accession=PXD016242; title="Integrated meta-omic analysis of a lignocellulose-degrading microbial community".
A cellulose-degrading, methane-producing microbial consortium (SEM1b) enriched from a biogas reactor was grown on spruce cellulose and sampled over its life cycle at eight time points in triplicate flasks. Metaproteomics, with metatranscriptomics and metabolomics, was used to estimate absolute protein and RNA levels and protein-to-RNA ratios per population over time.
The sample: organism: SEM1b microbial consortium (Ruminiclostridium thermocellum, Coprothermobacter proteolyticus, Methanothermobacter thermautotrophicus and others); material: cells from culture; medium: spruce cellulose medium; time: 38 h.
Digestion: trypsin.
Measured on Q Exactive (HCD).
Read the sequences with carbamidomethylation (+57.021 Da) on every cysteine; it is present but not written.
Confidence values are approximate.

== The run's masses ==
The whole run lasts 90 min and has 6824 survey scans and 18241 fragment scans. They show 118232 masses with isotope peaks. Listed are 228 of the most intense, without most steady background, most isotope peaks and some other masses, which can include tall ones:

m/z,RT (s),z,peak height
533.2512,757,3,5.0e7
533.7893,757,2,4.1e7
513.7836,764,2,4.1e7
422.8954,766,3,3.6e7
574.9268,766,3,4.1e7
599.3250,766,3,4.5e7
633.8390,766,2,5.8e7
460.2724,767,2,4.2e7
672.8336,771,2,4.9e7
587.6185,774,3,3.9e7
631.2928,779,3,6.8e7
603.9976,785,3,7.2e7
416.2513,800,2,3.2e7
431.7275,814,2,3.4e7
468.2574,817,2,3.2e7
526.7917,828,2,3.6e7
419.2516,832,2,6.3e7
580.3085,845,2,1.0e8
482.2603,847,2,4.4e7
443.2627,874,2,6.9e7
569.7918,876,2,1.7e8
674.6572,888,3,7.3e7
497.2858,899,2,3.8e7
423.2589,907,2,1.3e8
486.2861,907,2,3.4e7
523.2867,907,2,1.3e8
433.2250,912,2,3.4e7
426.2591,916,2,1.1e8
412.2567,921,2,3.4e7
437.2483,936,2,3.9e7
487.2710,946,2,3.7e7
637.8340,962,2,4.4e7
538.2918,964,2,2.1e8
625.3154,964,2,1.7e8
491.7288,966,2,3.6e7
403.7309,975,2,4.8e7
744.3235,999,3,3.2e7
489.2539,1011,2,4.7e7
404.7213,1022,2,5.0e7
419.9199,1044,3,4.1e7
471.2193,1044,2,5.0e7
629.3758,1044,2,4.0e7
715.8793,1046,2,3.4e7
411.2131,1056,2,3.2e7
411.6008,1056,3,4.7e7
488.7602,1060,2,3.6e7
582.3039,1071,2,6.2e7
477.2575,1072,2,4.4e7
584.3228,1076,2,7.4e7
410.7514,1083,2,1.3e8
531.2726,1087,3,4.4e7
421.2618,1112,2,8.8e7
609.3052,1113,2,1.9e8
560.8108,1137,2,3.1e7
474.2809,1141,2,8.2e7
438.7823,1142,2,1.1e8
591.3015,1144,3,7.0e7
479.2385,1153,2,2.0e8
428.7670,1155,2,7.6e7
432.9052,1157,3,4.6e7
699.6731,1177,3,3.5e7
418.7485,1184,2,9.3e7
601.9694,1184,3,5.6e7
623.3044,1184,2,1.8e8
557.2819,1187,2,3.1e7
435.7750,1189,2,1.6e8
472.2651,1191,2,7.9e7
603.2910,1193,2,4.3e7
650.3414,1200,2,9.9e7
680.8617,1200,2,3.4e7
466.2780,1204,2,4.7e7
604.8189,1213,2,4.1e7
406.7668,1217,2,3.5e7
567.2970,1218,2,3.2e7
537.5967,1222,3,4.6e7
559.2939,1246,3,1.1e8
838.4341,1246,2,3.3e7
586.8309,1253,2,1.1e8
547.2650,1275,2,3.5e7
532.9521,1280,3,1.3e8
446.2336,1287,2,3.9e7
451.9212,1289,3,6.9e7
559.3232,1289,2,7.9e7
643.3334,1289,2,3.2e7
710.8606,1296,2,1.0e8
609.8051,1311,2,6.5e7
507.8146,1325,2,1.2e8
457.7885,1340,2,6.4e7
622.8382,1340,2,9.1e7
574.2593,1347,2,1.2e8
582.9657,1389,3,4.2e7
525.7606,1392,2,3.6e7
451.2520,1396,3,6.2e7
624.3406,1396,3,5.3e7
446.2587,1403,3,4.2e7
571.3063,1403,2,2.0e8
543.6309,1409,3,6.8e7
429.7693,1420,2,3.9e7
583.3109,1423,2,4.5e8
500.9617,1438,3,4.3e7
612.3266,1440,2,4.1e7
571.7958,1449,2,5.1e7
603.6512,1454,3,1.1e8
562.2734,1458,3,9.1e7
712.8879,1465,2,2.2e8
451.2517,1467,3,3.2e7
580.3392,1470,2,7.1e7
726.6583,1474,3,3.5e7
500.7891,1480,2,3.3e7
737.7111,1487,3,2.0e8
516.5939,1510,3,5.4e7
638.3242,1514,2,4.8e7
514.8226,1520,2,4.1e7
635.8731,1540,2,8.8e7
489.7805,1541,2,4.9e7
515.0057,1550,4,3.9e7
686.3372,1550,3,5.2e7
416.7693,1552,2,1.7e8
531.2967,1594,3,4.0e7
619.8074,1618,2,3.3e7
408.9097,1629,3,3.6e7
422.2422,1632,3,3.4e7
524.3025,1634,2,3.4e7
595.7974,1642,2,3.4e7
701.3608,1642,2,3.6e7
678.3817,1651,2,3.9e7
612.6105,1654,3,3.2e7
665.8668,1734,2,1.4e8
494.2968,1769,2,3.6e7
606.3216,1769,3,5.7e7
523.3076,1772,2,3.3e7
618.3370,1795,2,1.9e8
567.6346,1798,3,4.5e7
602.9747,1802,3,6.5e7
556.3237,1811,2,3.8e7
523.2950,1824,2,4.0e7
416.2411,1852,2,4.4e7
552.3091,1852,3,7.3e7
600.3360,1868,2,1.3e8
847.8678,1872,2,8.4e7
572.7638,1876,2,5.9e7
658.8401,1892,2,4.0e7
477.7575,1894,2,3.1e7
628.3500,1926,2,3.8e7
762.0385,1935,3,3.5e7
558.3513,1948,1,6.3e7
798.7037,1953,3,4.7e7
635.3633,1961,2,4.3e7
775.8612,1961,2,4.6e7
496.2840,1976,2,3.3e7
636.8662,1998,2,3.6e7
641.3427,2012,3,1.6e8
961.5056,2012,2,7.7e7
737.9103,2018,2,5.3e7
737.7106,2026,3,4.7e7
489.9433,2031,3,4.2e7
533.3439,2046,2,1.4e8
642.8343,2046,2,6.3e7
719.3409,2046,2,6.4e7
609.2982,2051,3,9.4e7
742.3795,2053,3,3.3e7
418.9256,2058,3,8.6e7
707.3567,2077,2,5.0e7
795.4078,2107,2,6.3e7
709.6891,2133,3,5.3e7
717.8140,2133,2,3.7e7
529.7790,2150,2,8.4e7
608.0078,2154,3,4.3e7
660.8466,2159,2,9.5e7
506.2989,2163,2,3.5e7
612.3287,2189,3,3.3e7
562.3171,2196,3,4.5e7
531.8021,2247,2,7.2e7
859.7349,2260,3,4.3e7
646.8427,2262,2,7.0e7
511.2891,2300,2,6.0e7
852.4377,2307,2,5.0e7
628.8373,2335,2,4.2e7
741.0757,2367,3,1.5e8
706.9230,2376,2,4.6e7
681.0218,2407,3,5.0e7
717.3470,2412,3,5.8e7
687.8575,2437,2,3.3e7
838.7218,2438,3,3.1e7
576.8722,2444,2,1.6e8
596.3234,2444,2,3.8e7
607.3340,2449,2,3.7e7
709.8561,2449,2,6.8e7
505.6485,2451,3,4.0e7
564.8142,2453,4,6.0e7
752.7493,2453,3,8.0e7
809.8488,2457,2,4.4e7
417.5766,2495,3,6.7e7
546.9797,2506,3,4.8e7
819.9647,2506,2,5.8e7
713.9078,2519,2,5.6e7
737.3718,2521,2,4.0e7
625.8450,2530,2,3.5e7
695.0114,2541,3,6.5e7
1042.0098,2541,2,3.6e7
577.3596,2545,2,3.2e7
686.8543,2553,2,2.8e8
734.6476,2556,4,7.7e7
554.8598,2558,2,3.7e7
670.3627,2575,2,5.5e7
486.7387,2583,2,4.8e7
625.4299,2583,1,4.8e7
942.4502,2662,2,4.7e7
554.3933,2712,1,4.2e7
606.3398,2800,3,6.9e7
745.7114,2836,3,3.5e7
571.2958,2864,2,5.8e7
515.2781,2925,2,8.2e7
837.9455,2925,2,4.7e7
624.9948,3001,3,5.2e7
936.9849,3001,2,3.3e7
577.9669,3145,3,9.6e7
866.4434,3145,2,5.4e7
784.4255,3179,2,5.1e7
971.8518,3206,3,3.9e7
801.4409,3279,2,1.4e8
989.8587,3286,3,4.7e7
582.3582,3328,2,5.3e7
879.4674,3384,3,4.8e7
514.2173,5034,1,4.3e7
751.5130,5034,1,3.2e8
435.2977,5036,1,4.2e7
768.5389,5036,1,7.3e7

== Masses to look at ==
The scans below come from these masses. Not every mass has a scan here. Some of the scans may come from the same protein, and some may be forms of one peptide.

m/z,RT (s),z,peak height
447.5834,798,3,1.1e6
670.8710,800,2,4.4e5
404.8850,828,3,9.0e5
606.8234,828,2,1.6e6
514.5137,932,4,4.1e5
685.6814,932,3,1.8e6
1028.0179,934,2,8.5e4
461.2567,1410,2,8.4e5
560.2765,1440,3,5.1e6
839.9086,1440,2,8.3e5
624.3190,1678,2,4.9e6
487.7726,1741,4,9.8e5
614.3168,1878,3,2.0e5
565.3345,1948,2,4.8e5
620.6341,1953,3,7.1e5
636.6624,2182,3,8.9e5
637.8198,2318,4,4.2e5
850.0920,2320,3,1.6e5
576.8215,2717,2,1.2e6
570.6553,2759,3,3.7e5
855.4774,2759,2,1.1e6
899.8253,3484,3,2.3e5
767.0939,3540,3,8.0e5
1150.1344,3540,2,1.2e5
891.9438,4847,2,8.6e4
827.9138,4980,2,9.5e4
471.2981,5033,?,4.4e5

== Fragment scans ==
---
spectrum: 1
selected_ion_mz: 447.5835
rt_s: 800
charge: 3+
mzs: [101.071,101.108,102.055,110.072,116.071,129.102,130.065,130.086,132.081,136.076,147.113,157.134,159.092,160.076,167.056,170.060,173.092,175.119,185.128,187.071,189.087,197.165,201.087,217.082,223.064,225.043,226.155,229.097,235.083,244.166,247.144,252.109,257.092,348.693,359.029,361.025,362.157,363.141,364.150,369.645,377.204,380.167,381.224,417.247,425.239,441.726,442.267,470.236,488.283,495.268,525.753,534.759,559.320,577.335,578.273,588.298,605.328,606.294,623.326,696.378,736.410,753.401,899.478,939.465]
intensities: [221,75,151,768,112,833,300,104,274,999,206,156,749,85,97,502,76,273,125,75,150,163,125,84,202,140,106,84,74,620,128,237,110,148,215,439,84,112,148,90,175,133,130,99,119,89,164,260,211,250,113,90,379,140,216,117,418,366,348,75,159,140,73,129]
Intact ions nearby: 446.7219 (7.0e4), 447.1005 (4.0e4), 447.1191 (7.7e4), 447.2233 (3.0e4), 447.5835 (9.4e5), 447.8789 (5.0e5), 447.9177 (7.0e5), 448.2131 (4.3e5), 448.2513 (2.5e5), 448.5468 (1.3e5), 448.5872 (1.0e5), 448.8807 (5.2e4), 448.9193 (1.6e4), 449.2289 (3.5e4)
Peak assignments:
imm(Q)	101.071
a1+	101.108
imm(E)	102.055
imm(H)	110.072
y1-H2O+	129.102
y1-NH3+	130.086
imm(Y)	136.076
y1+	147.113
y2-H2O+	226.155
y2+	244.166
internal AEY	364.150
internal QNH	380.167
y3+	381.224
b4-NH3+	425.239
y7-NH3++	441.726
b4+	442.267
y4+	495.268
a5+	577.335
b5-NH3+	588.298
b5+	605.328
y5-NH3+	606.294
y5+	623.326
y6+	736.410
y7+	899.478
Likeliest peptide: KIAEYLQNHPK, 99%
Protein: O-acetylhomoserine/O-acetylserine sulfhydrylase (Cthe_1842, A3DGI4, Acetivibrio thermocellus)
Apparently also in the isolation window: WSEGEGHAAIER (3+), giving y1+ 175.119, y3+ 417.247, y4+ 488.283, y5+ 559.320, y6+ 696.378, y7+ 753.401, y9+ 939.465

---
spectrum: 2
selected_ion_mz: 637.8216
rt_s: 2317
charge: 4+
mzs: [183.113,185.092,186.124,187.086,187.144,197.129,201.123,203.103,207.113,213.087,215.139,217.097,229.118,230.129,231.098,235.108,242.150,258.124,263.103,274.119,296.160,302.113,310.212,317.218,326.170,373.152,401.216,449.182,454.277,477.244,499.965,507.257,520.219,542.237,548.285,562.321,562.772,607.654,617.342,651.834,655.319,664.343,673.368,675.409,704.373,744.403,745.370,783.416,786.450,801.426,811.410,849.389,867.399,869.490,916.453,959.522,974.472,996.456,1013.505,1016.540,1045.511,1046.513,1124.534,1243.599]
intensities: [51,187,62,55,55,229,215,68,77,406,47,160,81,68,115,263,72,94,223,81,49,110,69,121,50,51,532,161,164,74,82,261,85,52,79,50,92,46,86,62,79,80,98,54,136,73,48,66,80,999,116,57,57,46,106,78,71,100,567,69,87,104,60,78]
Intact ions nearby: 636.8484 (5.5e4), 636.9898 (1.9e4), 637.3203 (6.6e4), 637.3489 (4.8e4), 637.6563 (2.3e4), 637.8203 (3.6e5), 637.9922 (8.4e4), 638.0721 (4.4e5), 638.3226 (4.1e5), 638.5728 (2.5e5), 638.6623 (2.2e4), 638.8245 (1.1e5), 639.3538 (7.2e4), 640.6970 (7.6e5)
Peak assignments:
internal PS	185.092
internal GK	186.124
internal LT-CO	187.144
internal PV	197.129
internal TE-CO	203.103
internal PD	213.087
internal LT	215.139
internal WA-CO	230.129
internal TE	231.098
a2+	235.108
internal WA	258.124
b2+	263.103
internal DW-CO	274.119
internal DW	302.113
internal PVL	310.212
y3+	317.218
internal DWA	373.152
y7++	401.216
b3+	449.182
y4+	454.277
y9++	507.257
b4+	520.219
internal PSYHG	542.237
y10-H2O++	562.772
y5+	617.342
internal PSYHGL	655.319
y6+	704.373
y7-H2O+	783.416
y7+	801.426
b8+	849.389
y8+	916.453
b9+	996.456
y9+	1013.505
y10-H2O+	1124.534
y11+	1243.599
Likeliest peptide: FDWAGSGKFPVLTEPDPSYHGLK, 99%
Protein: O-acetylhomoserine/O-acetylserine sulfhydrylase (Cthe_1842, A3DGI4, Acetivibrio thermocellus)

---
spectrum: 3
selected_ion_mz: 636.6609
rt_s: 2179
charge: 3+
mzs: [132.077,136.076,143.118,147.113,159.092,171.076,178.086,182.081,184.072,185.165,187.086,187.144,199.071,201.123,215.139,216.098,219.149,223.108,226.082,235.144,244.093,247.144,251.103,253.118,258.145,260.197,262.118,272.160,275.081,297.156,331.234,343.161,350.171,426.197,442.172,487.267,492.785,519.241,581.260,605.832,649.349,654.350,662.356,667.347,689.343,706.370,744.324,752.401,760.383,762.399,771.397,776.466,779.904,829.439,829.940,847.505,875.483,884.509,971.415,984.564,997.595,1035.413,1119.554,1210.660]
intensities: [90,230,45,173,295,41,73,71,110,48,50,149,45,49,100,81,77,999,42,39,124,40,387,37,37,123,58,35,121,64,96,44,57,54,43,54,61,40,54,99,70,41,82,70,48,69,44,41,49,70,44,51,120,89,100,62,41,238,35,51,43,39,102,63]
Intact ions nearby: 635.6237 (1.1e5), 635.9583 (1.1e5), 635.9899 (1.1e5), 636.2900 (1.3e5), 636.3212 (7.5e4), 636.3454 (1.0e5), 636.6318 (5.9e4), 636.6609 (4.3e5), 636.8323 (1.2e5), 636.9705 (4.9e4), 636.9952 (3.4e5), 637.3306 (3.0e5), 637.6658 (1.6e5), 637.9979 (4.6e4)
Peak assignments:
imm(Y)	136.076
y1+	147.113
internal VF-CO	219.149
a2+	223.108
internal VF	247.144
b2+	251.103
y2+	260.197
internal FN	262.118
y3+	331.234
b3+	350.171
y9++	492.785
y11++	605.832
y12++	649.349
y13++	706.370
y14-NH3++	771.397
y7+	776.466
y14++	779.904
y15++	829.439
y15++ 13C	829.940
y8+	847.505
y9+	984.564
y11+	1210.660
Likeliest peptide: SYVFNSPEHAANLFALK, 99%
Protein: O-acetylhomoserine/O-acetylserine sulfhydrylase (Cthe_1842, A3DGI4, Acetivibrio thermocellus)

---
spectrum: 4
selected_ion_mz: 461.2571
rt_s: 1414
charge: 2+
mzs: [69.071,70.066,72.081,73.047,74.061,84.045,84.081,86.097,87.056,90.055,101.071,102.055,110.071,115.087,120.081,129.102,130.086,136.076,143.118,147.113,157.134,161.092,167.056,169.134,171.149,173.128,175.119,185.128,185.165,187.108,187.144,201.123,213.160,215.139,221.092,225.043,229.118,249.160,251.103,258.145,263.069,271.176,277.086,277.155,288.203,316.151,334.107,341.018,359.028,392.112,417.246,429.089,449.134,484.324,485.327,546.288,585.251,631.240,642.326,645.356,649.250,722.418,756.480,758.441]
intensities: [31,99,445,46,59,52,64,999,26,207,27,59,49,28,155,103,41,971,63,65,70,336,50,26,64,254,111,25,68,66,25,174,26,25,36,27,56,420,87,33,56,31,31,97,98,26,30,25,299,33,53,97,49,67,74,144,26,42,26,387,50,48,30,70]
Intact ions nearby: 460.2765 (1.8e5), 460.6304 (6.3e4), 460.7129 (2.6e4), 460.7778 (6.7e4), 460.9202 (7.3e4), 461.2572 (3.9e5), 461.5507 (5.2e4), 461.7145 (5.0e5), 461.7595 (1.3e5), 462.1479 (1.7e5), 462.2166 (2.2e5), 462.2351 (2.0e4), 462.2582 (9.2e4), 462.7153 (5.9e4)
Peak assignments:
imm(V)	72.081
imm(E-H2O)	84.045
imm(L/I)	86.097
imm(E)	102.055
imm(Y)	136.076
y1+	175.119
internal LV-CO	185.165
internal VE-CO	201.123
internal LV	213.160
internal VE	229.118
a2+	249.160
y2-NH3+	271.176
b2+	277.155
y2+	288.203
y3+	417.246
y4+	546.288
y5+	645.356
y6+	758.441
Likeliest peptide: YLVEELR, 90%
Protein: Peptidase T (pepT, L7VLK2, Thermoclostridium stercorarium)

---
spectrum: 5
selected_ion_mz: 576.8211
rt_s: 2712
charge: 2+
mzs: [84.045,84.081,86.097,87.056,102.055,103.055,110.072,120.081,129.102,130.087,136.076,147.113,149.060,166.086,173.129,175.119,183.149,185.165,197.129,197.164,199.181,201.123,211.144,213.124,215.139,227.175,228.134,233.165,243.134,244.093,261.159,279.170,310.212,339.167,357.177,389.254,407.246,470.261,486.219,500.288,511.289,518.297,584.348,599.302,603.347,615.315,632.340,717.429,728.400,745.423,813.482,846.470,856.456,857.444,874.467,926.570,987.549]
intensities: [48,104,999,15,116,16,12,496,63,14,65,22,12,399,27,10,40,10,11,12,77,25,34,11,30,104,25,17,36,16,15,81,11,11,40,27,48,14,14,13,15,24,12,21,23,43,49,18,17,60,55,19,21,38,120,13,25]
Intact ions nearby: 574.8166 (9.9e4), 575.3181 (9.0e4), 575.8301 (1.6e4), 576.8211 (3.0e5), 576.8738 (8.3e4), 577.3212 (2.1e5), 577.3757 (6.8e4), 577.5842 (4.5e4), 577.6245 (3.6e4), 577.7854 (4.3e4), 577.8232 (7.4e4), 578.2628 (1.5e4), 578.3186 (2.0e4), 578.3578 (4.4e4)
Peak assignments:
imm(E-H2O)	84.045
imm(K-NH3)	84.081
imm(L/I)	86.097
imm(N)	87.056
imm(E)	102.055
imm(F)	120.081
y1+	166.086
internal IE-CO	215.139
internal NL	228.134
internal IE	243.134
internal EN	244.093
y2-H2O+	261.159
y2+	279.170
internal IEN-H2O	339.167
internal IEN	357.177
b3+	389.254
internal IENL	470.261
internal ENLE	486.219
b4-H2O+	500.288
b4+	518.297
b5-NH3+	615.315
b5+	632.340
a6+	717.429
b6-NH3+	728.400
b6+	745.423
a7+	846.470
b7-H2O+	856.456
b7-NH3+	857.444
b7+	874.467
b8+	987.549
Likeliest peptide: KFIENLEIF, 99%
Protein: O-acetylhomoserine/O-acetylserine sulfhydrylase (Cthe_1842, A3DGI4, Acetivibrio thermocellus)

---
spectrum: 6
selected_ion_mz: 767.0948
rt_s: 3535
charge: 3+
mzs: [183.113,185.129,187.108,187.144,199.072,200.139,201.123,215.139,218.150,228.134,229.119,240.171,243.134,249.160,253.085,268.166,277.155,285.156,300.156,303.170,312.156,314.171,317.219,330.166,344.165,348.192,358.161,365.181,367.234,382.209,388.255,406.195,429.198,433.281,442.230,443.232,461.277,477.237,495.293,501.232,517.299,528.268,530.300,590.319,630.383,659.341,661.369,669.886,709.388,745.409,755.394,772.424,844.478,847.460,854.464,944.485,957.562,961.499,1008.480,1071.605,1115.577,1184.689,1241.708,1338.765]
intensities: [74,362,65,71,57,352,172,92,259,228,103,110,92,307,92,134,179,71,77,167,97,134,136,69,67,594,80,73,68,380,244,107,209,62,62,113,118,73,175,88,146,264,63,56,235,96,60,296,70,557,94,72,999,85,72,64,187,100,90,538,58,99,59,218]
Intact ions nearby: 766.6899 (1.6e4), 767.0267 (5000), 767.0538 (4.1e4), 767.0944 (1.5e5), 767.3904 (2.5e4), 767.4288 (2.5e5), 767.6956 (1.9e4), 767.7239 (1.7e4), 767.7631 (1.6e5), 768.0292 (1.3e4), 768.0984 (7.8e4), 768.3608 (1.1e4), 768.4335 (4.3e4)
Peak assignments:
b2+	185.129
y2-H2O+	200.139
y2-NH3+	201.123
internal IE-CO	215.139
y2+	218.150
internal IN	228.134
internal DI	229.119
internal IE	243.134
internal LY-CO	249.160
internal PGI	268.166
internal LY	277.155
internal LGN	285.156
internal EAV	300.156
internal IES-H2O	312.156
internal IEA	314.171
y3+	317.219
internal IES	330.166
b3+	348.192
internal DIE	358.161
internal LGNP	382.209
y4+	388.255
internal YIE	406.195
internal DIEA	429.198
a4+	433.281
internal NIVD	442.230
b4+	461.277
internal PGINI	495.293
y5+	517.299
b5+	590.319
y6+	630.383
b6-H2O+	659.341
y13-NH3++	661.369
y13++	669.886
y7+	745.409
b7-H2O+	772.424
y8+	844.478
b8+	847.460
y9+	957.562
b9+	961.499
y10+	1071.605
b11+	1115.577
y11+	1184.689
y12+	1241.708
y13+	1338.765
Likeliest peptide: ALYIESLGNPGINIVDIEAVAK, 99%
Protein: O-acetylhomoserine/O-acetylserine sulfhydrylase (Cthe_1842, A3DGI4, Acetivibrio thermocellus)

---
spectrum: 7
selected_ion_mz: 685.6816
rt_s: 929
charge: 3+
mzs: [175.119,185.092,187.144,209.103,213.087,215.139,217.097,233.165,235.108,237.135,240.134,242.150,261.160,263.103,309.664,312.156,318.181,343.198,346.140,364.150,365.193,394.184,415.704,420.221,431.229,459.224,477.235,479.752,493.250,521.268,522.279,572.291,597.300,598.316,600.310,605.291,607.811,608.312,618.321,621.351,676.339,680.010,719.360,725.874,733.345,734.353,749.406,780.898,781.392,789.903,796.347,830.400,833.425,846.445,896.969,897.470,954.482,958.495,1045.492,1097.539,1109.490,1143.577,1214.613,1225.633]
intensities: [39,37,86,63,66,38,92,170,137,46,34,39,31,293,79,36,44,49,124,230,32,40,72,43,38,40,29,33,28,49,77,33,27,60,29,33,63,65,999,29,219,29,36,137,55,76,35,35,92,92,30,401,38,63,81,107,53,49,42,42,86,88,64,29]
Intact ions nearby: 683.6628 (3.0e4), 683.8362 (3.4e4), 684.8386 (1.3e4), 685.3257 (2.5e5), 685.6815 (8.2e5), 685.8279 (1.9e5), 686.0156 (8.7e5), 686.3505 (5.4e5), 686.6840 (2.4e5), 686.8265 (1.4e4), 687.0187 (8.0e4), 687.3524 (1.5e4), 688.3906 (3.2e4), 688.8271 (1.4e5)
Peak assignments:
y1+	175.119
internal PD-CO	185.092
internal TL-CO	187.144
internal HA	209.103
internal PD	213.087
internal TL	215.139
a2+	235.108
internal VH	237.135
internal LQ	242.150
b2+	263.103
y6++	309.664
internal TLQ	343.198
b3-H2O+	346.140
b3+	364.150
internal QVH	365.193
internal HAGQ	394.184
y8++	415.704
y4+	420.221
b4-H2O+	459.224
b4+	477.235
y9++	479.752
y5+	521.268
y11++	572.291
y17+++	598.316
y6-H2O+	600.310
b5+	605.291
y12++	607.811
y12++ 13C	608.312
y6+	618.321
y13++	676.339
precursor-NH3+++	680.010
b13++	719.360
y14++	725.874
y7+	733.345
y15-H2O++	780.898
y15-NH3++	781.392
y15++	789.903
y8+	830.400
y16++	846.445
y17++	896.969
y17++ 13C	897.470
y18++	954.482
y9+	958.495
b10+	1097.539
y11+	1143.577
y12+	1214.613
b11+	1225.633
Likeliest peptide: FDTLQVHAGQKPDPTTGSR, 99%
Protein: O-acetylhomoserine/O-acetylserine sulfhydrylase (Cthe_1842, A3DGI4, Acetivibrio thermocellus)

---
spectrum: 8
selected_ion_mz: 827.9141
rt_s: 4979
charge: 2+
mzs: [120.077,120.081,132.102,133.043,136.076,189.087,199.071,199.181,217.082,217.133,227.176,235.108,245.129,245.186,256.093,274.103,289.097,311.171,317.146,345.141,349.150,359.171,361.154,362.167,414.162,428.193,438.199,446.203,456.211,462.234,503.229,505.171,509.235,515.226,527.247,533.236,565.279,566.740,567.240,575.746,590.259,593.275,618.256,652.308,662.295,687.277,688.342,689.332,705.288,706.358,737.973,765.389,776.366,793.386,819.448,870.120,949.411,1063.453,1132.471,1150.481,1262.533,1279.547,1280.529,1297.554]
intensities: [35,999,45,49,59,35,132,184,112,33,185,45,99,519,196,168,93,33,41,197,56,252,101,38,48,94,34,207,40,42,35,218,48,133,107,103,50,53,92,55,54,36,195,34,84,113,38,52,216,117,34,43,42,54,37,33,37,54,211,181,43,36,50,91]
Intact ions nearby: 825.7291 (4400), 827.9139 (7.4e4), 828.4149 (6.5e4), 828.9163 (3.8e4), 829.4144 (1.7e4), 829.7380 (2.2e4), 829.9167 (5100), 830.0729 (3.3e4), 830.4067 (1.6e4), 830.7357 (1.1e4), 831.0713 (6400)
Peak assignments:
imm(F)	120.081
y1+	132.102
imm(C(cam))	133.043
a2+	189.087
b2-H2O+	199.071
b2+	217.082
internal PF-CO	217.133
y2-H2O+	227.176
internal SF	235.108
internal PF	245.129
y2+	245.186
b3-H2O+	256.093
b3+	274.103
internal GAC	289.097
a4+	317.146
b4+	345.141
internal FNS	349.150
internal PFN	359.171
internal CIS	361.154
internal SPFN	446.203
internal NSFL	462.234
b5+	505.171
a6+	590.259
internal PFNSF	593.275
b6+	618.256
b7-H2O+	687.277
b7+	705.288
internal PFNSFL	706.358
b9+	949.411
b10+	1063.453
b11-H2O+	1132.471
b11+	1150.481
b12-H2O+	1279.547
b12-NH3+	1280.529
b12+	1297.554
Likeliest peptide: DTGACISPFNSFLLL, 99%
Protein: O-acetylhomoserine/O-acetylserine sulfhydrylase (Cthe_1842, A3DGI4, Acetivibrio thermocellus)

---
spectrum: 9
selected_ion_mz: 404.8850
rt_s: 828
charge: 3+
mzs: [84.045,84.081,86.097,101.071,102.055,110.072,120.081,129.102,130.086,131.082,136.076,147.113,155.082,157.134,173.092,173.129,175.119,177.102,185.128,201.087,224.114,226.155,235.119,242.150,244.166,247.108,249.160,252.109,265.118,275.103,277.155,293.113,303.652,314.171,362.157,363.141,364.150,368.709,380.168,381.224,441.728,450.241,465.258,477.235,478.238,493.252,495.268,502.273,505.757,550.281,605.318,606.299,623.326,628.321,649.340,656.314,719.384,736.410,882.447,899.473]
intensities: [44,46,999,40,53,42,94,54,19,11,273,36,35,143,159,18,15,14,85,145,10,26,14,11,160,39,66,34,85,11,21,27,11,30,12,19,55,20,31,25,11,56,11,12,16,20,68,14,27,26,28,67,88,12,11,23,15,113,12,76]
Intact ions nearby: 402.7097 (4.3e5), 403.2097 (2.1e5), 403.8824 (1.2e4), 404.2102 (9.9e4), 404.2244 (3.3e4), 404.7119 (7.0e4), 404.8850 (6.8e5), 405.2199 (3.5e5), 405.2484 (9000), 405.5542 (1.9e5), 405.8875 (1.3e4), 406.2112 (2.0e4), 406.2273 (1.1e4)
Against scan 1, this peptide measures about 128.10 Da lighter. Shared peaks include that scan's y1+, y2+, y3+, y4+, y5+, y6+ and y7+. Shifted by that mass: that scan's b4+ to 314.171 (b3+ here), b5+ to 477.235 (b4+ here).
Peak assignments:
imm(E-H2O)	84.045
imm(K-NH3)	84.081
imm(L/I)	86.097
imm(Q)	101.071
imm(E)	102.055
imm(H)	110.072
y1-H2O+	129.102
y1-NH3+	130.086
imm(Y)	136.076
y1+	147.113
a2+	157.134
internal AE-CO	173.092
b2+	185.128
internal AE	201.087
internal NH-CO	224.114
y2-H2O+	226.155
internal HP	235.119
internal LQ	242.150
y2+	244.166
internal YL-CO	249.160
internal NH	252.109
internal EY-CO	265.118
internal EY-H2O	275.103
internal YL	277.155
internal EY	293.113
y5-NH3++	303.652
b3+	314.171
internal AEY	364.150
y6++	368.709
internal QNH	380.168
y3+	381.224
y7-NH3++	441.728
y7++	450.241
b4+	477.235
y4-NH3+	478.238
internal LQNH	493.252
y4+	495.268
y8-H2O++	505.757
y9++	550.281
y5-NH3+	606.299
y5+	623.326
y6-NH3+	719.384
y6+	736.410
y7-NH3+	882.447
y7+	899.473
Likeliest peptide: IAEYLQNHPK, 99%
Protein: O-acetylhomoserine/O-acetylserine sulfhydrylase (Cthe_1842, A3DGI4, Acetivibrio thermocellus)

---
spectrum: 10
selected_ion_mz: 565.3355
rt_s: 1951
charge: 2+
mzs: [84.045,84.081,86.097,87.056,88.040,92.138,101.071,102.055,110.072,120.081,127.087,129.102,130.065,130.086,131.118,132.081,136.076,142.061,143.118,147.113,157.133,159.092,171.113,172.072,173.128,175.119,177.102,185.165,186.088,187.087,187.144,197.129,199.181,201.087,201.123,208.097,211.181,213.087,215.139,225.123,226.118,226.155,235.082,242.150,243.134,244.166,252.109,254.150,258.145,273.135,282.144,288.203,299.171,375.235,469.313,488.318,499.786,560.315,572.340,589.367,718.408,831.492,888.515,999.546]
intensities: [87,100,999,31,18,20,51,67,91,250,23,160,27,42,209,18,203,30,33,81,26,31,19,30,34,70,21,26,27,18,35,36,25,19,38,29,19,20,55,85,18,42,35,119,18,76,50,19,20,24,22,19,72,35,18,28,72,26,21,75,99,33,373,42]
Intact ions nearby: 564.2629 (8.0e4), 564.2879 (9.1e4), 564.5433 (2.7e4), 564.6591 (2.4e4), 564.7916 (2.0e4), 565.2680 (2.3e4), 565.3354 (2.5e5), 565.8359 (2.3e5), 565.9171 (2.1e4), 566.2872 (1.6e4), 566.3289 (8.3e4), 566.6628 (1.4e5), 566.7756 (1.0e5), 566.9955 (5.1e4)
Peak assignments:
imm(E-H2O)	84.045
imm(L/I)	86.097
imm(Q)	101.071
imm(E)	102.055
internal GL-CO	143.118
internal GL	171.113
internal LS-CO	173.128
y1+	175.119
internal QG	186.088
internal TL-CO	187.144
internal TL-H2O	197.129
internal LS	201.123
internal TL	215.139
b2-NH3+	225.123
b2+	242.150
internal LE	243.134
b3-NH3+	282.144
y2+	288.203
b3+	299.171
y3+	375.235
y4+	488.318
y9-H2O++	499.786
y5-NH3+	572.340
y5+	589.367
y6+	718.408
y7+	831.492
y8+	888.515
y9-NH3+	999.546
Likeliest peptide: LQGLETLSLR, 99%
Protein: O-acetylhomoserine/O-acetylserine sulfhydrylase (Cthe_1842, A3DGI4, Acetivibrio thermocellus)

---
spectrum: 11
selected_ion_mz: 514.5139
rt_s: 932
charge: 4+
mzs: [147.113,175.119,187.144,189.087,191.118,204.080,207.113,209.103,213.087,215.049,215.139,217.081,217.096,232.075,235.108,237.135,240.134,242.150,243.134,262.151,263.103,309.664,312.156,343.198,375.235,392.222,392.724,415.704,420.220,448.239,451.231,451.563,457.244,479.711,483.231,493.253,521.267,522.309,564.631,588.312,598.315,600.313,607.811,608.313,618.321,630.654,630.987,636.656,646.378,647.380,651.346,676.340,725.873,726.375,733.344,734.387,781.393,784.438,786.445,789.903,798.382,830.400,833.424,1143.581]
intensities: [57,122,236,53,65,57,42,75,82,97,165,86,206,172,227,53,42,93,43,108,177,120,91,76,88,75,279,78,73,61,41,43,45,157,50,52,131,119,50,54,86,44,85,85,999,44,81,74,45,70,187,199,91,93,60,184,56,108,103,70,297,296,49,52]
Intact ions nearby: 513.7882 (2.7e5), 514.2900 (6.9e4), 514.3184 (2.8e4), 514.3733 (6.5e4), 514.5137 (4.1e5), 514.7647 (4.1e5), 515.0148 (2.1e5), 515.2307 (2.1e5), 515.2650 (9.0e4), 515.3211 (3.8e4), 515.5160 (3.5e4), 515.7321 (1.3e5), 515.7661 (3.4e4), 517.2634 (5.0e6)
The same neutral mass as scan 7, at another charge and at about the same time. Shared peaks include scan 7's y8+, y8++, y11+, y12++, y13++, y14++, y15++ and y17+++.
Peak assignments:
y1+	175.119
internal TL-CO	187.144
internal DT-CO	189.087
internal HA	209.103
internal PD	213.087
internal TL	215.139
internal DT	217.081
a2+	235.108
internal VH	237.135
internal LQ	242.150
y2+	262.151
b2+	263.103
y6++	309.664
internal TLQ	343.198
y8++	415.704
y4+	420.220
y13+++	451.231
y13+++ 13C	451.563
y5+	521.267
y16+++	564.631
y17+++	598.315
y6-H2O+	600.313
y12++	607.811
y12++ 13C	608.313
y6+	618.321
y18+++	636.656
y13++	676.340
y14++	725.873
y14++ 13C	726.375
y7+	733.344
y15-NH3++	781.393
y15++	789.903
y8+	830.400
y11+	1143.581
Likeliest peptide: FDTLQVHAGQKPDPTTGSR, 99%
Protein: O-acetylhomoserine/O-acetylserine sulfhydrylase (Cthe_1842, A3DGI4, Acetivibrio thermocellus)

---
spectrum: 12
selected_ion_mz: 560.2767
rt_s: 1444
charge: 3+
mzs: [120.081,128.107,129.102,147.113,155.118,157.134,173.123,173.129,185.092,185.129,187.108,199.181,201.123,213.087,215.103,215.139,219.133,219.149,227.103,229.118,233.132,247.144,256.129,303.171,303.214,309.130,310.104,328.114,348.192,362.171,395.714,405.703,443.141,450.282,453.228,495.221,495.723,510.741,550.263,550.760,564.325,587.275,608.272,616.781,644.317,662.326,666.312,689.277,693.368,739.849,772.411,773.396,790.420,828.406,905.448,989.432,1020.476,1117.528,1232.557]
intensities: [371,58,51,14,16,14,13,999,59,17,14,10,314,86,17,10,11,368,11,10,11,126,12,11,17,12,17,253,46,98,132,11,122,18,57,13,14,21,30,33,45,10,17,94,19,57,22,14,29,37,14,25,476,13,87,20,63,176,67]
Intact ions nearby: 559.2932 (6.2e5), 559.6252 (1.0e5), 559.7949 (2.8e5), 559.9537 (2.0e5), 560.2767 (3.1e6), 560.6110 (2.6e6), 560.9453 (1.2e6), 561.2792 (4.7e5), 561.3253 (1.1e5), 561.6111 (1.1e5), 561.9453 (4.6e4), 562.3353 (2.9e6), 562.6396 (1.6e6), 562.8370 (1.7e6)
Peak assignments:
imm(F)	120.081
y1-H2O+	129.102
y1+	147.113
a2+	173.129
internal DP-CO	185.092
internal VD-CO	187.108
b2+	201.123
internal DP	213.087
internal VD	215.103
internal VF-CO	219.149
internal PE	227.103
internal VF	247.144
y2+	303.214
internal DPD	328.114
b3+	348.192
internal FVD	362.171
y6++	395.714
internal DPDD	443.141
y3+	450.282
y7++	453.228
y8++	510.741
y9-H2O++	550.263
y9-NH3++	550.760
y4+	564.325
y10-NH3++	608.272
y10++	616.781
internal PENFR	644.317
y11++	666.312
y5+	693.368
y12++	739.849
y6-H2O+	772.411
y6-NH3+	773.396
y6+	790.420
y7+	905.448
y8+	1020.476
y9+	1117.528
y10+	1232.557
Likeliest peptide: TVFVDPDDPENFRK, 99%
Protein: O-acetylhomoserine/O-acetylserine sulfhydrylase (Cthe_1842, A3DGI4, Acetivibrio thermocellus)

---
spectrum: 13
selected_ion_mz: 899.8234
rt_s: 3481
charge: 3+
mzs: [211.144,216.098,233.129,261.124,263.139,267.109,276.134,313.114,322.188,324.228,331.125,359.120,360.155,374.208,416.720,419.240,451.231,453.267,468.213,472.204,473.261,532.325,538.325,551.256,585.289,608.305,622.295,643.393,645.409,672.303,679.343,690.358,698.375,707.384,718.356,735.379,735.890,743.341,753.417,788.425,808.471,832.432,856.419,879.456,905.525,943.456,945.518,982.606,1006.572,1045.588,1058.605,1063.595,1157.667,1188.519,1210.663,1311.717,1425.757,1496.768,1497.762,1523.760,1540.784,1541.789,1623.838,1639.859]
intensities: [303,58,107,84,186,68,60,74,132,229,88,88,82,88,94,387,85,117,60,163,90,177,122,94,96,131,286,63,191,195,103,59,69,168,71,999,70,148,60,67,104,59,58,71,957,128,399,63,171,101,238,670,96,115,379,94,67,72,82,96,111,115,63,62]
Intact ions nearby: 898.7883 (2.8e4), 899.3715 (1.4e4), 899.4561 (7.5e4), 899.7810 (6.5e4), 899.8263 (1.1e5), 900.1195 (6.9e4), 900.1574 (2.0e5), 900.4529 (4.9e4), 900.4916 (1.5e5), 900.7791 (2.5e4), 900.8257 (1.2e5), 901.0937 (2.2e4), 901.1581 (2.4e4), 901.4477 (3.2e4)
Peak assignments:
internal IP	211.144
internal NT	216.098
internal PY-CO	233.129
internal PY	261.124
y2+	263.139
internal HE	267.109
internal DNT-H2O	313.114
b3+	322.188
internal IPL	324.228
internal DNT	331.125
internal PYL	374.208
b8++	416.720
y3+	419.240
b4+	451.231
y7++	453.267
b9++	473.261
y4+	532.325
internal PLIVD	538.325
b6+	622.295
internal PYLIR	643.393
y5+	645.409
a7+	707.384
b7-NH3+	718.356
b7+	735.379
b14-NH3++	735.890
y6+	808.471
b8+	832.432
y7+	905.525
b9+	945.518
y8+	1006.572
y9-H2O+	1045.588
b10+	1058.605
y9+	1063.595
b11+	1157.667
y10+	1210.663
y11+	1311.717
y12+	1425.757
y13-NH3+	1523.760
y13+	1540.784
y13+ 13C	1541.789
y14+	1639.859
Likeliest peptide: IAHENGIPLIVDNTFGTPYLIRPF, 99%
Protein: O-acetylhomoserine/O-acetylserine sulfhydrylase (Cthe_1842, A3DGI4, Acetivibrio thermocellus)

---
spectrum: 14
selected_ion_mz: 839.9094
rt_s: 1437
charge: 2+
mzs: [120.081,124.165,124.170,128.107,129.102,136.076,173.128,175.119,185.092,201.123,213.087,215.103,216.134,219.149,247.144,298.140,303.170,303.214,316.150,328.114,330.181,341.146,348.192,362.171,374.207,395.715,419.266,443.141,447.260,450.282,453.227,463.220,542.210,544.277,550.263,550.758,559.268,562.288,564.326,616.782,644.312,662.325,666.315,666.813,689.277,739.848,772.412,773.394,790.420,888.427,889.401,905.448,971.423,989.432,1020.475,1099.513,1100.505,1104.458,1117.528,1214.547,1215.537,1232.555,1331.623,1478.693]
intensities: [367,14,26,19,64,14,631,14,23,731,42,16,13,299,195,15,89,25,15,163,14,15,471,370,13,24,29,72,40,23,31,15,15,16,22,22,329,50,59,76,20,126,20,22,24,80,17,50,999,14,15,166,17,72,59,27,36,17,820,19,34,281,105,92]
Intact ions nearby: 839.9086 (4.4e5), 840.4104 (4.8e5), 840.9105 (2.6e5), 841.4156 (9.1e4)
Same neutral mass as scan 12, at another charge and at about the same time. Recurring here: that scan's y7+, y7++, y8+, y9+, y10+, y10++, y11++ and y12++.
Peak assignments:
imm(F)	120.081
y1-H2O+	129.102
a2+	173.128
internal DP-CO	185.092
b2+	201.123
internal DP	213.087
internal VD	215.103
internal VF-CO	219.149
internal VF	247.144
y2+	303.214
internal DPD	328.114
b3-H2O+	330.181
internal PEN	341.146
b3+	348.192
internal FVD	362.171
a4+	419.266
internal DPDD	443.141
b4+	447.260
y3+	450.282
y7++	453.227
b5-H2O+	544.277
y9-H2O++	550.263
y9-NH3++	550.758
y9++	559.268
b5+	562.288
y4+	564.326
y10++	616.782
internal PENFR	644.312
y11++	666.315
y11++ 13C	666.813
y12++	739.848
y6-H2O+	772.412
y6-NH3+	773.394
y6+	790.420
y7-NH3+	888.427
b8+	889.401
y7+	905.448
y8+	1020.475
y9-H2O+	1099.513
y9-NH3+	1100.505
y9+	1117.528
y10-H2O+	1214.547
y10-NH3+	1215.537
y10+	1232.555
y11+	1331.623
y12+	1478.693
Likeliest peptide: TVFVDPDDPENFRK, 99%
Protein: O-acetylhomoserine/O-acetylserine sulfhydrylase (Cthe_1842, A3DGI4, Acetivibrio thermocellus)

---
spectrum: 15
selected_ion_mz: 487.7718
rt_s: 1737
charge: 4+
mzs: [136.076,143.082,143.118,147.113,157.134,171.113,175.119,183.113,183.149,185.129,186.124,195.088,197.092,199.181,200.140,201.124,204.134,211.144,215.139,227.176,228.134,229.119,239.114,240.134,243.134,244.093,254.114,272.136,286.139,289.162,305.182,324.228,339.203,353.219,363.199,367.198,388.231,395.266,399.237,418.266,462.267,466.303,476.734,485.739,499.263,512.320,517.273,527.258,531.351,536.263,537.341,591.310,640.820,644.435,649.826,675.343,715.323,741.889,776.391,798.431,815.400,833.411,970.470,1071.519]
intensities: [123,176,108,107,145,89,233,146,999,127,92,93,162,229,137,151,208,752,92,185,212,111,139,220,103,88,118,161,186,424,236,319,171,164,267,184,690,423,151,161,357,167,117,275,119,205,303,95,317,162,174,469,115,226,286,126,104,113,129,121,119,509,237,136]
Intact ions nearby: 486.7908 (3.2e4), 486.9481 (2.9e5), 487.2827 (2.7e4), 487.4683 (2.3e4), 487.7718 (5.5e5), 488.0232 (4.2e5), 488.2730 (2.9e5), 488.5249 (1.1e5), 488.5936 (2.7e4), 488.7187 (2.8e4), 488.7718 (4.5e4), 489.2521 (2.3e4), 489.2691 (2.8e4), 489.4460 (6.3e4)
Peak assignments: none
Likeliest peptide: unassigned

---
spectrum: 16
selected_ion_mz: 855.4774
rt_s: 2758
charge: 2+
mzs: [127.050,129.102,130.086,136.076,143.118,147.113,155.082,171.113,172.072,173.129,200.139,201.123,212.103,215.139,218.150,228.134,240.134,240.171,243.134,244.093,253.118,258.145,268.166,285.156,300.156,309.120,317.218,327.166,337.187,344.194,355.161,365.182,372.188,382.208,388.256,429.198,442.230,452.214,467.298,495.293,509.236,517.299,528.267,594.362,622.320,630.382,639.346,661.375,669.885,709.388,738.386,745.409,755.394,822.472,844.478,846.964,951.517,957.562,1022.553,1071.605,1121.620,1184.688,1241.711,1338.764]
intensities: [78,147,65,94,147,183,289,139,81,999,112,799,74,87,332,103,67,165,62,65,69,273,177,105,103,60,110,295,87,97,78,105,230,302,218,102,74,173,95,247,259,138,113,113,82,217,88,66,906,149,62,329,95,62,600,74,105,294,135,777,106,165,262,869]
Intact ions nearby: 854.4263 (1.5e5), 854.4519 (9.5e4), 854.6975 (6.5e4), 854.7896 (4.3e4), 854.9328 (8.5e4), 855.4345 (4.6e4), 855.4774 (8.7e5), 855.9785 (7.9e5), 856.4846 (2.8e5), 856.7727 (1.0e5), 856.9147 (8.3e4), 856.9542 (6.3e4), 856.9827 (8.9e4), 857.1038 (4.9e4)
Compared with scan 6, the neutral mass is about 589.32 Da lighter. Shared peaks include scan 6's y7+, y8+, y9+, y10+, y11+, y12+, y13+ and y13++. Shifted by that mass: that scan's b8+ to 258.145 (b3+ here).
Peak assignments:
y1-H2O+	129.102
y1-NH3+	130.086
internal LG-CO	143.118
y1+	147.113
internal PG	155.082
internal LG	171.113
internal GN	172.072
a2+	173.129
y2-H2O+	200.139
b2+	201.123
internal NP	212.103
internal IE-CO	215.139
y2+	218.150
internal IN	228.134
b3-H2O+	240.134
internal IE	243.134
b3+	258.145
internal PGI	268.166
internal LGN	285.156
internal EAV	300.156
y3+	317.218
a4+	344.194
b4-NH3+	355.161
b4+	372.188
internal LGNP	382.208
y4+	388.256
internal DIEA	429.198
internal NIVD	442.230
b5-NH3+	452.214
internal PGINI	495.293
b6-NH3+	509.236
y5+	517.299
internal PGINIV	594.362
b7-NH3+	622.320
y6+	630.382
b7+	639.346
y13-NH3++	661.375
y13++	669.885
y7+	745.409
y8+	844.478
precursor-NH3++	846.964
y9+	957.562
y10+	1071.605
y11+	1184.688
y12+	1241.711
y13+	1338.764
Likeliest peptide: SLGNPGINIVDIEAVAK, 99%
Protein: O-acetylhomoserine/O-acetylserine sulfhydrylase (Cthe_1842, A3DGI4, Acetivibrio thermocellus)

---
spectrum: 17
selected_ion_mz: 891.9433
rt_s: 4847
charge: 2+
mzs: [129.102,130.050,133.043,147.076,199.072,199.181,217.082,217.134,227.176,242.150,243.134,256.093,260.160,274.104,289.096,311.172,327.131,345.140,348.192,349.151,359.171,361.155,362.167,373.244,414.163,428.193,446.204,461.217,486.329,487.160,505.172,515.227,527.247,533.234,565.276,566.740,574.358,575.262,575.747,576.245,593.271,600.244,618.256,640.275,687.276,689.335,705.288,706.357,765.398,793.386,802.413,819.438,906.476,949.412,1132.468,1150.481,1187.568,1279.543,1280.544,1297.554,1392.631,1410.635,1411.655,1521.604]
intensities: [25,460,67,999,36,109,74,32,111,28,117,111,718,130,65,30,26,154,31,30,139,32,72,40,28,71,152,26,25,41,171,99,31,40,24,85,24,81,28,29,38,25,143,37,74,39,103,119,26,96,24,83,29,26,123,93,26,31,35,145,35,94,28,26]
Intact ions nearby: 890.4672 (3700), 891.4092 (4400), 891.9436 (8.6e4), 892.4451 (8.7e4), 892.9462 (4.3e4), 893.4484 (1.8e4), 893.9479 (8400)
Against scan 8, this peptide measures about 128.06 Da heavier. Shared peaks include that scan's b3+, b4+, b5+, b6+, b7+, b9+, b11+ and b12+. Moved by the same mass: scan 8's y1+ to 260.160 (y2+ here), y2+ to 373.244 (y3+ here).
Peak assignments:
y1-NH3+	130.050
imm(C(cam))	133.043
y1+	147.076
b2-H2O+	199.072
internal LL-CO	199.181
b2+	217.082
internal LL	227.176
y2-H2O+	242.150
y2-NH3+	243.134
b3-H2O+	256.093
y2+	260.160
b3+	274.104
internal GAC	289.096
b4-H2O+	327.131
b4+	345.140
internal SFL	348.192
internal FNS	349.151
internal PFN	359.171
internal CIS	361.155
y3+	373.244
internal SPFN	446.204
y4+	486.329
b5-H2O+	487.160
b5+	505.172
internal PFNSF	593.271
b6-H2O+	600.244
b6+	618.256
b7-H2O+	687.276
b7+	705.288
internal PFNSFL	706.357
b9+	949.412
b11-H2O+	1132.468
b11+	1150.481
b12-H2O+	1279.543
b12-H2O+ 13C	1280.544
b12+	1297.554
b13-H2O+	1392.631
b13+	1410.635
Likeliest peptide: DTGACISPFNSFLLLQ, 99%
Protein: O-acetylhomoserine/O-acetylserine sulfhydrylase (Cthe_1842, A3DGI4, Acetivibrio thermocellus)

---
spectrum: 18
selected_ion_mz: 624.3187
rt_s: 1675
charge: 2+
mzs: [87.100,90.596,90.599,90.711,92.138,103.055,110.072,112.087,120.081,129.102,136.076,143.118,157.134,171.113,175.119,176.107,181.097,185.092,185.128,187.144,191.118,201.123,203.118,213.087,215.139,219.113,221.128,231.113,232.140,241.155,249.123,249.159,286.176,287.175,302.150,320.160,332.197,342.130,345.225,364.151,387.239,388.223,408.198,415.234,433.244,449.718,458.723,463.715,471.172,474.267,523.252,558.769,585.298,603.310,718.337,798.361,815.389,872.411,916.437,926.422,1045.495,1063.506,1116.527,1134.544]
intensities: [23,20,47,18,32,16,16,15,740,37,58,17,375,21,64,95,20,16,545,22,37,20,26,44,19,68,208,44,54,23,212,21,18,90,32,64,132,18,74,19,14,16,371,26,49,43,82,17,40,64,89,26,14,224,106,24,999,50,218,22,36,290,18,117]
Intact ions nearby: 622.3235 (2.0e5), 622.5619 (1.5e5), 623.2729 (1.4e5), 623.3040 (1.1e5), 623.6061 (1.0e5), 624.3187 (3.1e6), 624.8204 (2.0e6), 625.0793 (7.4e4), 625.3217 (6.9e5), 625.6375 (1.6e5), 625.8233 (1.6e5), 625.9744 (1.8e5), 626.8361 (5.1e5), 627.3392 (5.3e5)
Peak assignments:
imm(R-NH3)	112.087
imm(F)	120.081
internal IG-CO	143.118
a2+	157.134
internal IG	171.113
y1+	175.119
internal PD-CO	185.092
b2+	185.128
internal AF-CO	191.118
internal PD	213.087
internal AF	219.113
internal FT-CO	221.128
internal FT-H2O	231.113
y2+	232.140
internal FT	249.123
internal AFT-H2O	302.150
internal AFT	320.160
b3+	332.197
internal PDE	342.130
y3+	345.225
y7++	408.198
b4-H2O+	415.234
b4+	433.244
y8-H2O++	449.718
y8++	458.723
internal PDEE	471.172
y4+	474.267
y9-H2O++	523.252
y10-H2O++	558.769
y5-H2O+	585.298
y5+	603.310
y6+	718.337
y7-NH3+	798.361
y7+	815.389
y8+	916.437
y9-H2O+	1045.495
y9+	1063.506
y10-H2O+	1116.527
y10+	1134.544
Likeliest peptide: IAFTPDEEIGR, 99%
Protein: Peptidase T (pepT, L7VLK2, Thermoclostridium stercorarium)

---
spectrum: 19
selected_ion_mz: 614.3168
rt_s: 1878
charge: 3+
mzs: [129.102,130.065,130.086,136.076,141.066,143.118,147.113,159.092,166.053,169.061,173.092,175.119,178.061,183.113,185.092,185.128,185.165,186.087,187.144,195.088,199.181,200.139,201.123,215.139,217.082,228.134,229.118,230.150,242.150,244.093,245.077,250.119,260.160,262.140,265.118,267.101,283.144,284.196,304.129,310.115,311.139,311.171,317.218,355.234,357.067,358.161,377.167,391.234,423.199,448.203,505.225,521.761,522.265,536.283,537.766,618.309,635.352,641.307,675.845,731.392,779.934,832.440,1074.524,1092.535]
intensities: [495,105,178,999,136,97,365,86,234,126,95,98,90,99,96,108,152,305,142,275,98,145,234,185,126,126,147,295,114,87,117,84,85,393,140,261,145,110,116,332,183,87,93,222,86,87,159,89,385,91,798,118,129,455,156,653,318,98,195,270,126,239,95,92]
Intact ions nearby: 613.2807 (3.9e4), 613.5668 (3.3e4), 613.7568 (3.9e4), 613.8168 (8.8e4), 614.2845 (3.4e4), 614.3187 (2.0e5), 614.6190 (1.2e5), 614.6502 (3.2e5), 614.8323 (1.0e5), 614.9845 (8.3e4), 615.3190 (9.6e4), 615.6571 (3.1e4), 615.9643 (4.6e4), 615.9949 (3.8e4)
Peak assignments:
y1-H2O+	129.102
y1-NH3+	130.086
y1+	147.113
b2+	195.088
internal LGA	242.150
internal GAD	244.093
y2+	262.140
internal LLG	284.196
b3+	310.115
internal LLGA	355.234
y3+	377.167
b4+	423.199
y4+	448.203
y5+	505.225
b5+	536.283
y6+	618.309
b6+	635.352
y7+	731.392
y8+	832.440
b11-H2O+	1092.535
Likeliest peptide: GHDIIVTDGTTLLGADDK, 99%
Protein: Peptidase T (pepT, L7VLK2, Thermoclostridium stercorarium)

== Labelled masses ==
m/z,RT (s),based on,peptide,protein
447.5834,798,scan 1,KIAEYLQNHPK,O-acetylhomoserine/O-acetylserine sulfhydrylase (A3DGI4)
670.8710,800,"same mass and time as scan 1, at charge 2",KIAEYLQNHPK,O-acetylhomoserine/O-acetylserine sulfhydrylase (A3DGI4)
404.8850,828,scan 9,IAEYLQNHPK,O-acetylhomoserine/O-acetylserine sulfhydrylase (A3DGI4)
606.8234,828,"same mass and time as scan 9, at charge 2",IAEYLQNHPK,O-acetylhomoserine/O-acetylserine sulfhydrylase (A3DGI4)
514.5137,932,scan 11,FDTLQVHAGQKPDPTTGSR,O-acetylhomoserine/O-acetylserine sulfhydrylase (A3DGI4)
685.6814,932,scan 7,FDTLQVHAGQKPDPTTGSR,O-acetylhomoserine/O-acetylserine sulfhydrylase (A3DGI4)
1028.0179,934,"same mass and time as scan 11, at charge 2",FDTLQVHAGQKPDPTTGSR,O-acetylhomoserine/O-acetylserine sulfhydrylase (A3DGI4)
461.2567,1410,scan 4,YLVEELR,pepT
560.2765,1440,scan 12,TVFVDPDDPENFRK,O-acetylhomoserine/O-acetylserine sulfhydrylase (A3DGI4)
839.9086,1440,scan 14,TVFVDPDDPENFRK,O-acetylhomoserine/O-acetylserine sulfhydrylase (A3DGI4)
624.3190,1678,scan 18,IAFTPDEEIGR,pepT
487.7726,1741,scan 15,no label,-
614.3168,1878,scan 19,GHDIIVTDGTTLLGADDK,pepT
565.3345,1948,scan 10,LQGLETLSLR,O-acetylhomoserine/O-acetylserine sulfhydrylase (A3DGI4)
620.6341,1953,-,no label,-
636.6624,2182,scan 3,SYVFNSPEHAANLFALK,O-acetylhomoserine/O-acetylserine sulfhydrylase (A3DGI4)
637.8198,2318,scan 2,FDWAGSGKFPVLTEPDPSYHGLK,O-acetylhomoserine/O-acetylserine sulfhydrylase (A3DGI4)
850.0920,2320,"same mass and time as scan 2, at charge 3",FDWAGSGKFPVLTEPDPSYHGLK,O-acetylhomoserine/O-acetylserine sulfhydrylase (A3DGI4)
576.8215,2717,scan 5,KFIENLEIF,O-acetylhomoserine/O-acetylserine sulfhydrylase (A3DGI4)
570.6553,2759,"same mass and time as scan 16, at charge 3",SLGNPGINIVDIEAVAK,O-acetylhomoserine/O-acetylserine sulfhydrylase (A3DGI4)
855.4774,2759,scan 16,SLGNPGINIVDIEAVAK,O-acetylhomoserine/O-acetylserine sulfhydrylase (A3DGI4)
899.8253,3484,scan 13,IAHENGIPLIVDNTFGTPYLIRPF,O-acetylhomoserine/O-acetylserine sulfhydrylase (A3DGI4)
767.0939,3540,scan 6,ALYIESLGNPGINIVDIEAVAK,O-acetylhomoserine/O-acetylserine sulfhydrylase (A3DGI4)
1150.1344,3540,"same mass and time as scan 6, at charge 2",ALYIESLGNPGINIVDIEAVAK,O-acetylhomoserine/O-acetylserine sulfhydrylase (A3DGI4)
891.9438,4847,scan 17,DTGACISPFNSFLLLQ,O-acetylhomoserine/O-acetylserine sulfhydrylase (A3DGI4)
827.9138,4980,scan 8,DTGACISPFNSFLLL,O-acetylhomoserine/O-acetylserine sulfhydrylase (A3DGI4)
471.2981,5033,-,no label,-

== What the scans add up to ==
- Scans 1, 2, 3, 5, 6, 7, 8, 9, 10, 11, 12, 13, 14, 16 and 17: 13 peptides of O-acetylhomoserine/O-acetylserine sulfhydrylase (Cthe_1842, A3DGI4, Acetivibrio thermocellus). These scans cover residues 8-26, 35-51, 130-143, 151-196, 228-250, 271-294, 304-314 and 357-365 of its 430 residues.
- Scans 4, 18 and 19: 3 peptides of Peptidase T (pepT, L7VLK2, Thermoclostridium stercorarium). These scans cover residues 37-43, 126-143 and 169-179 of its 407 residues.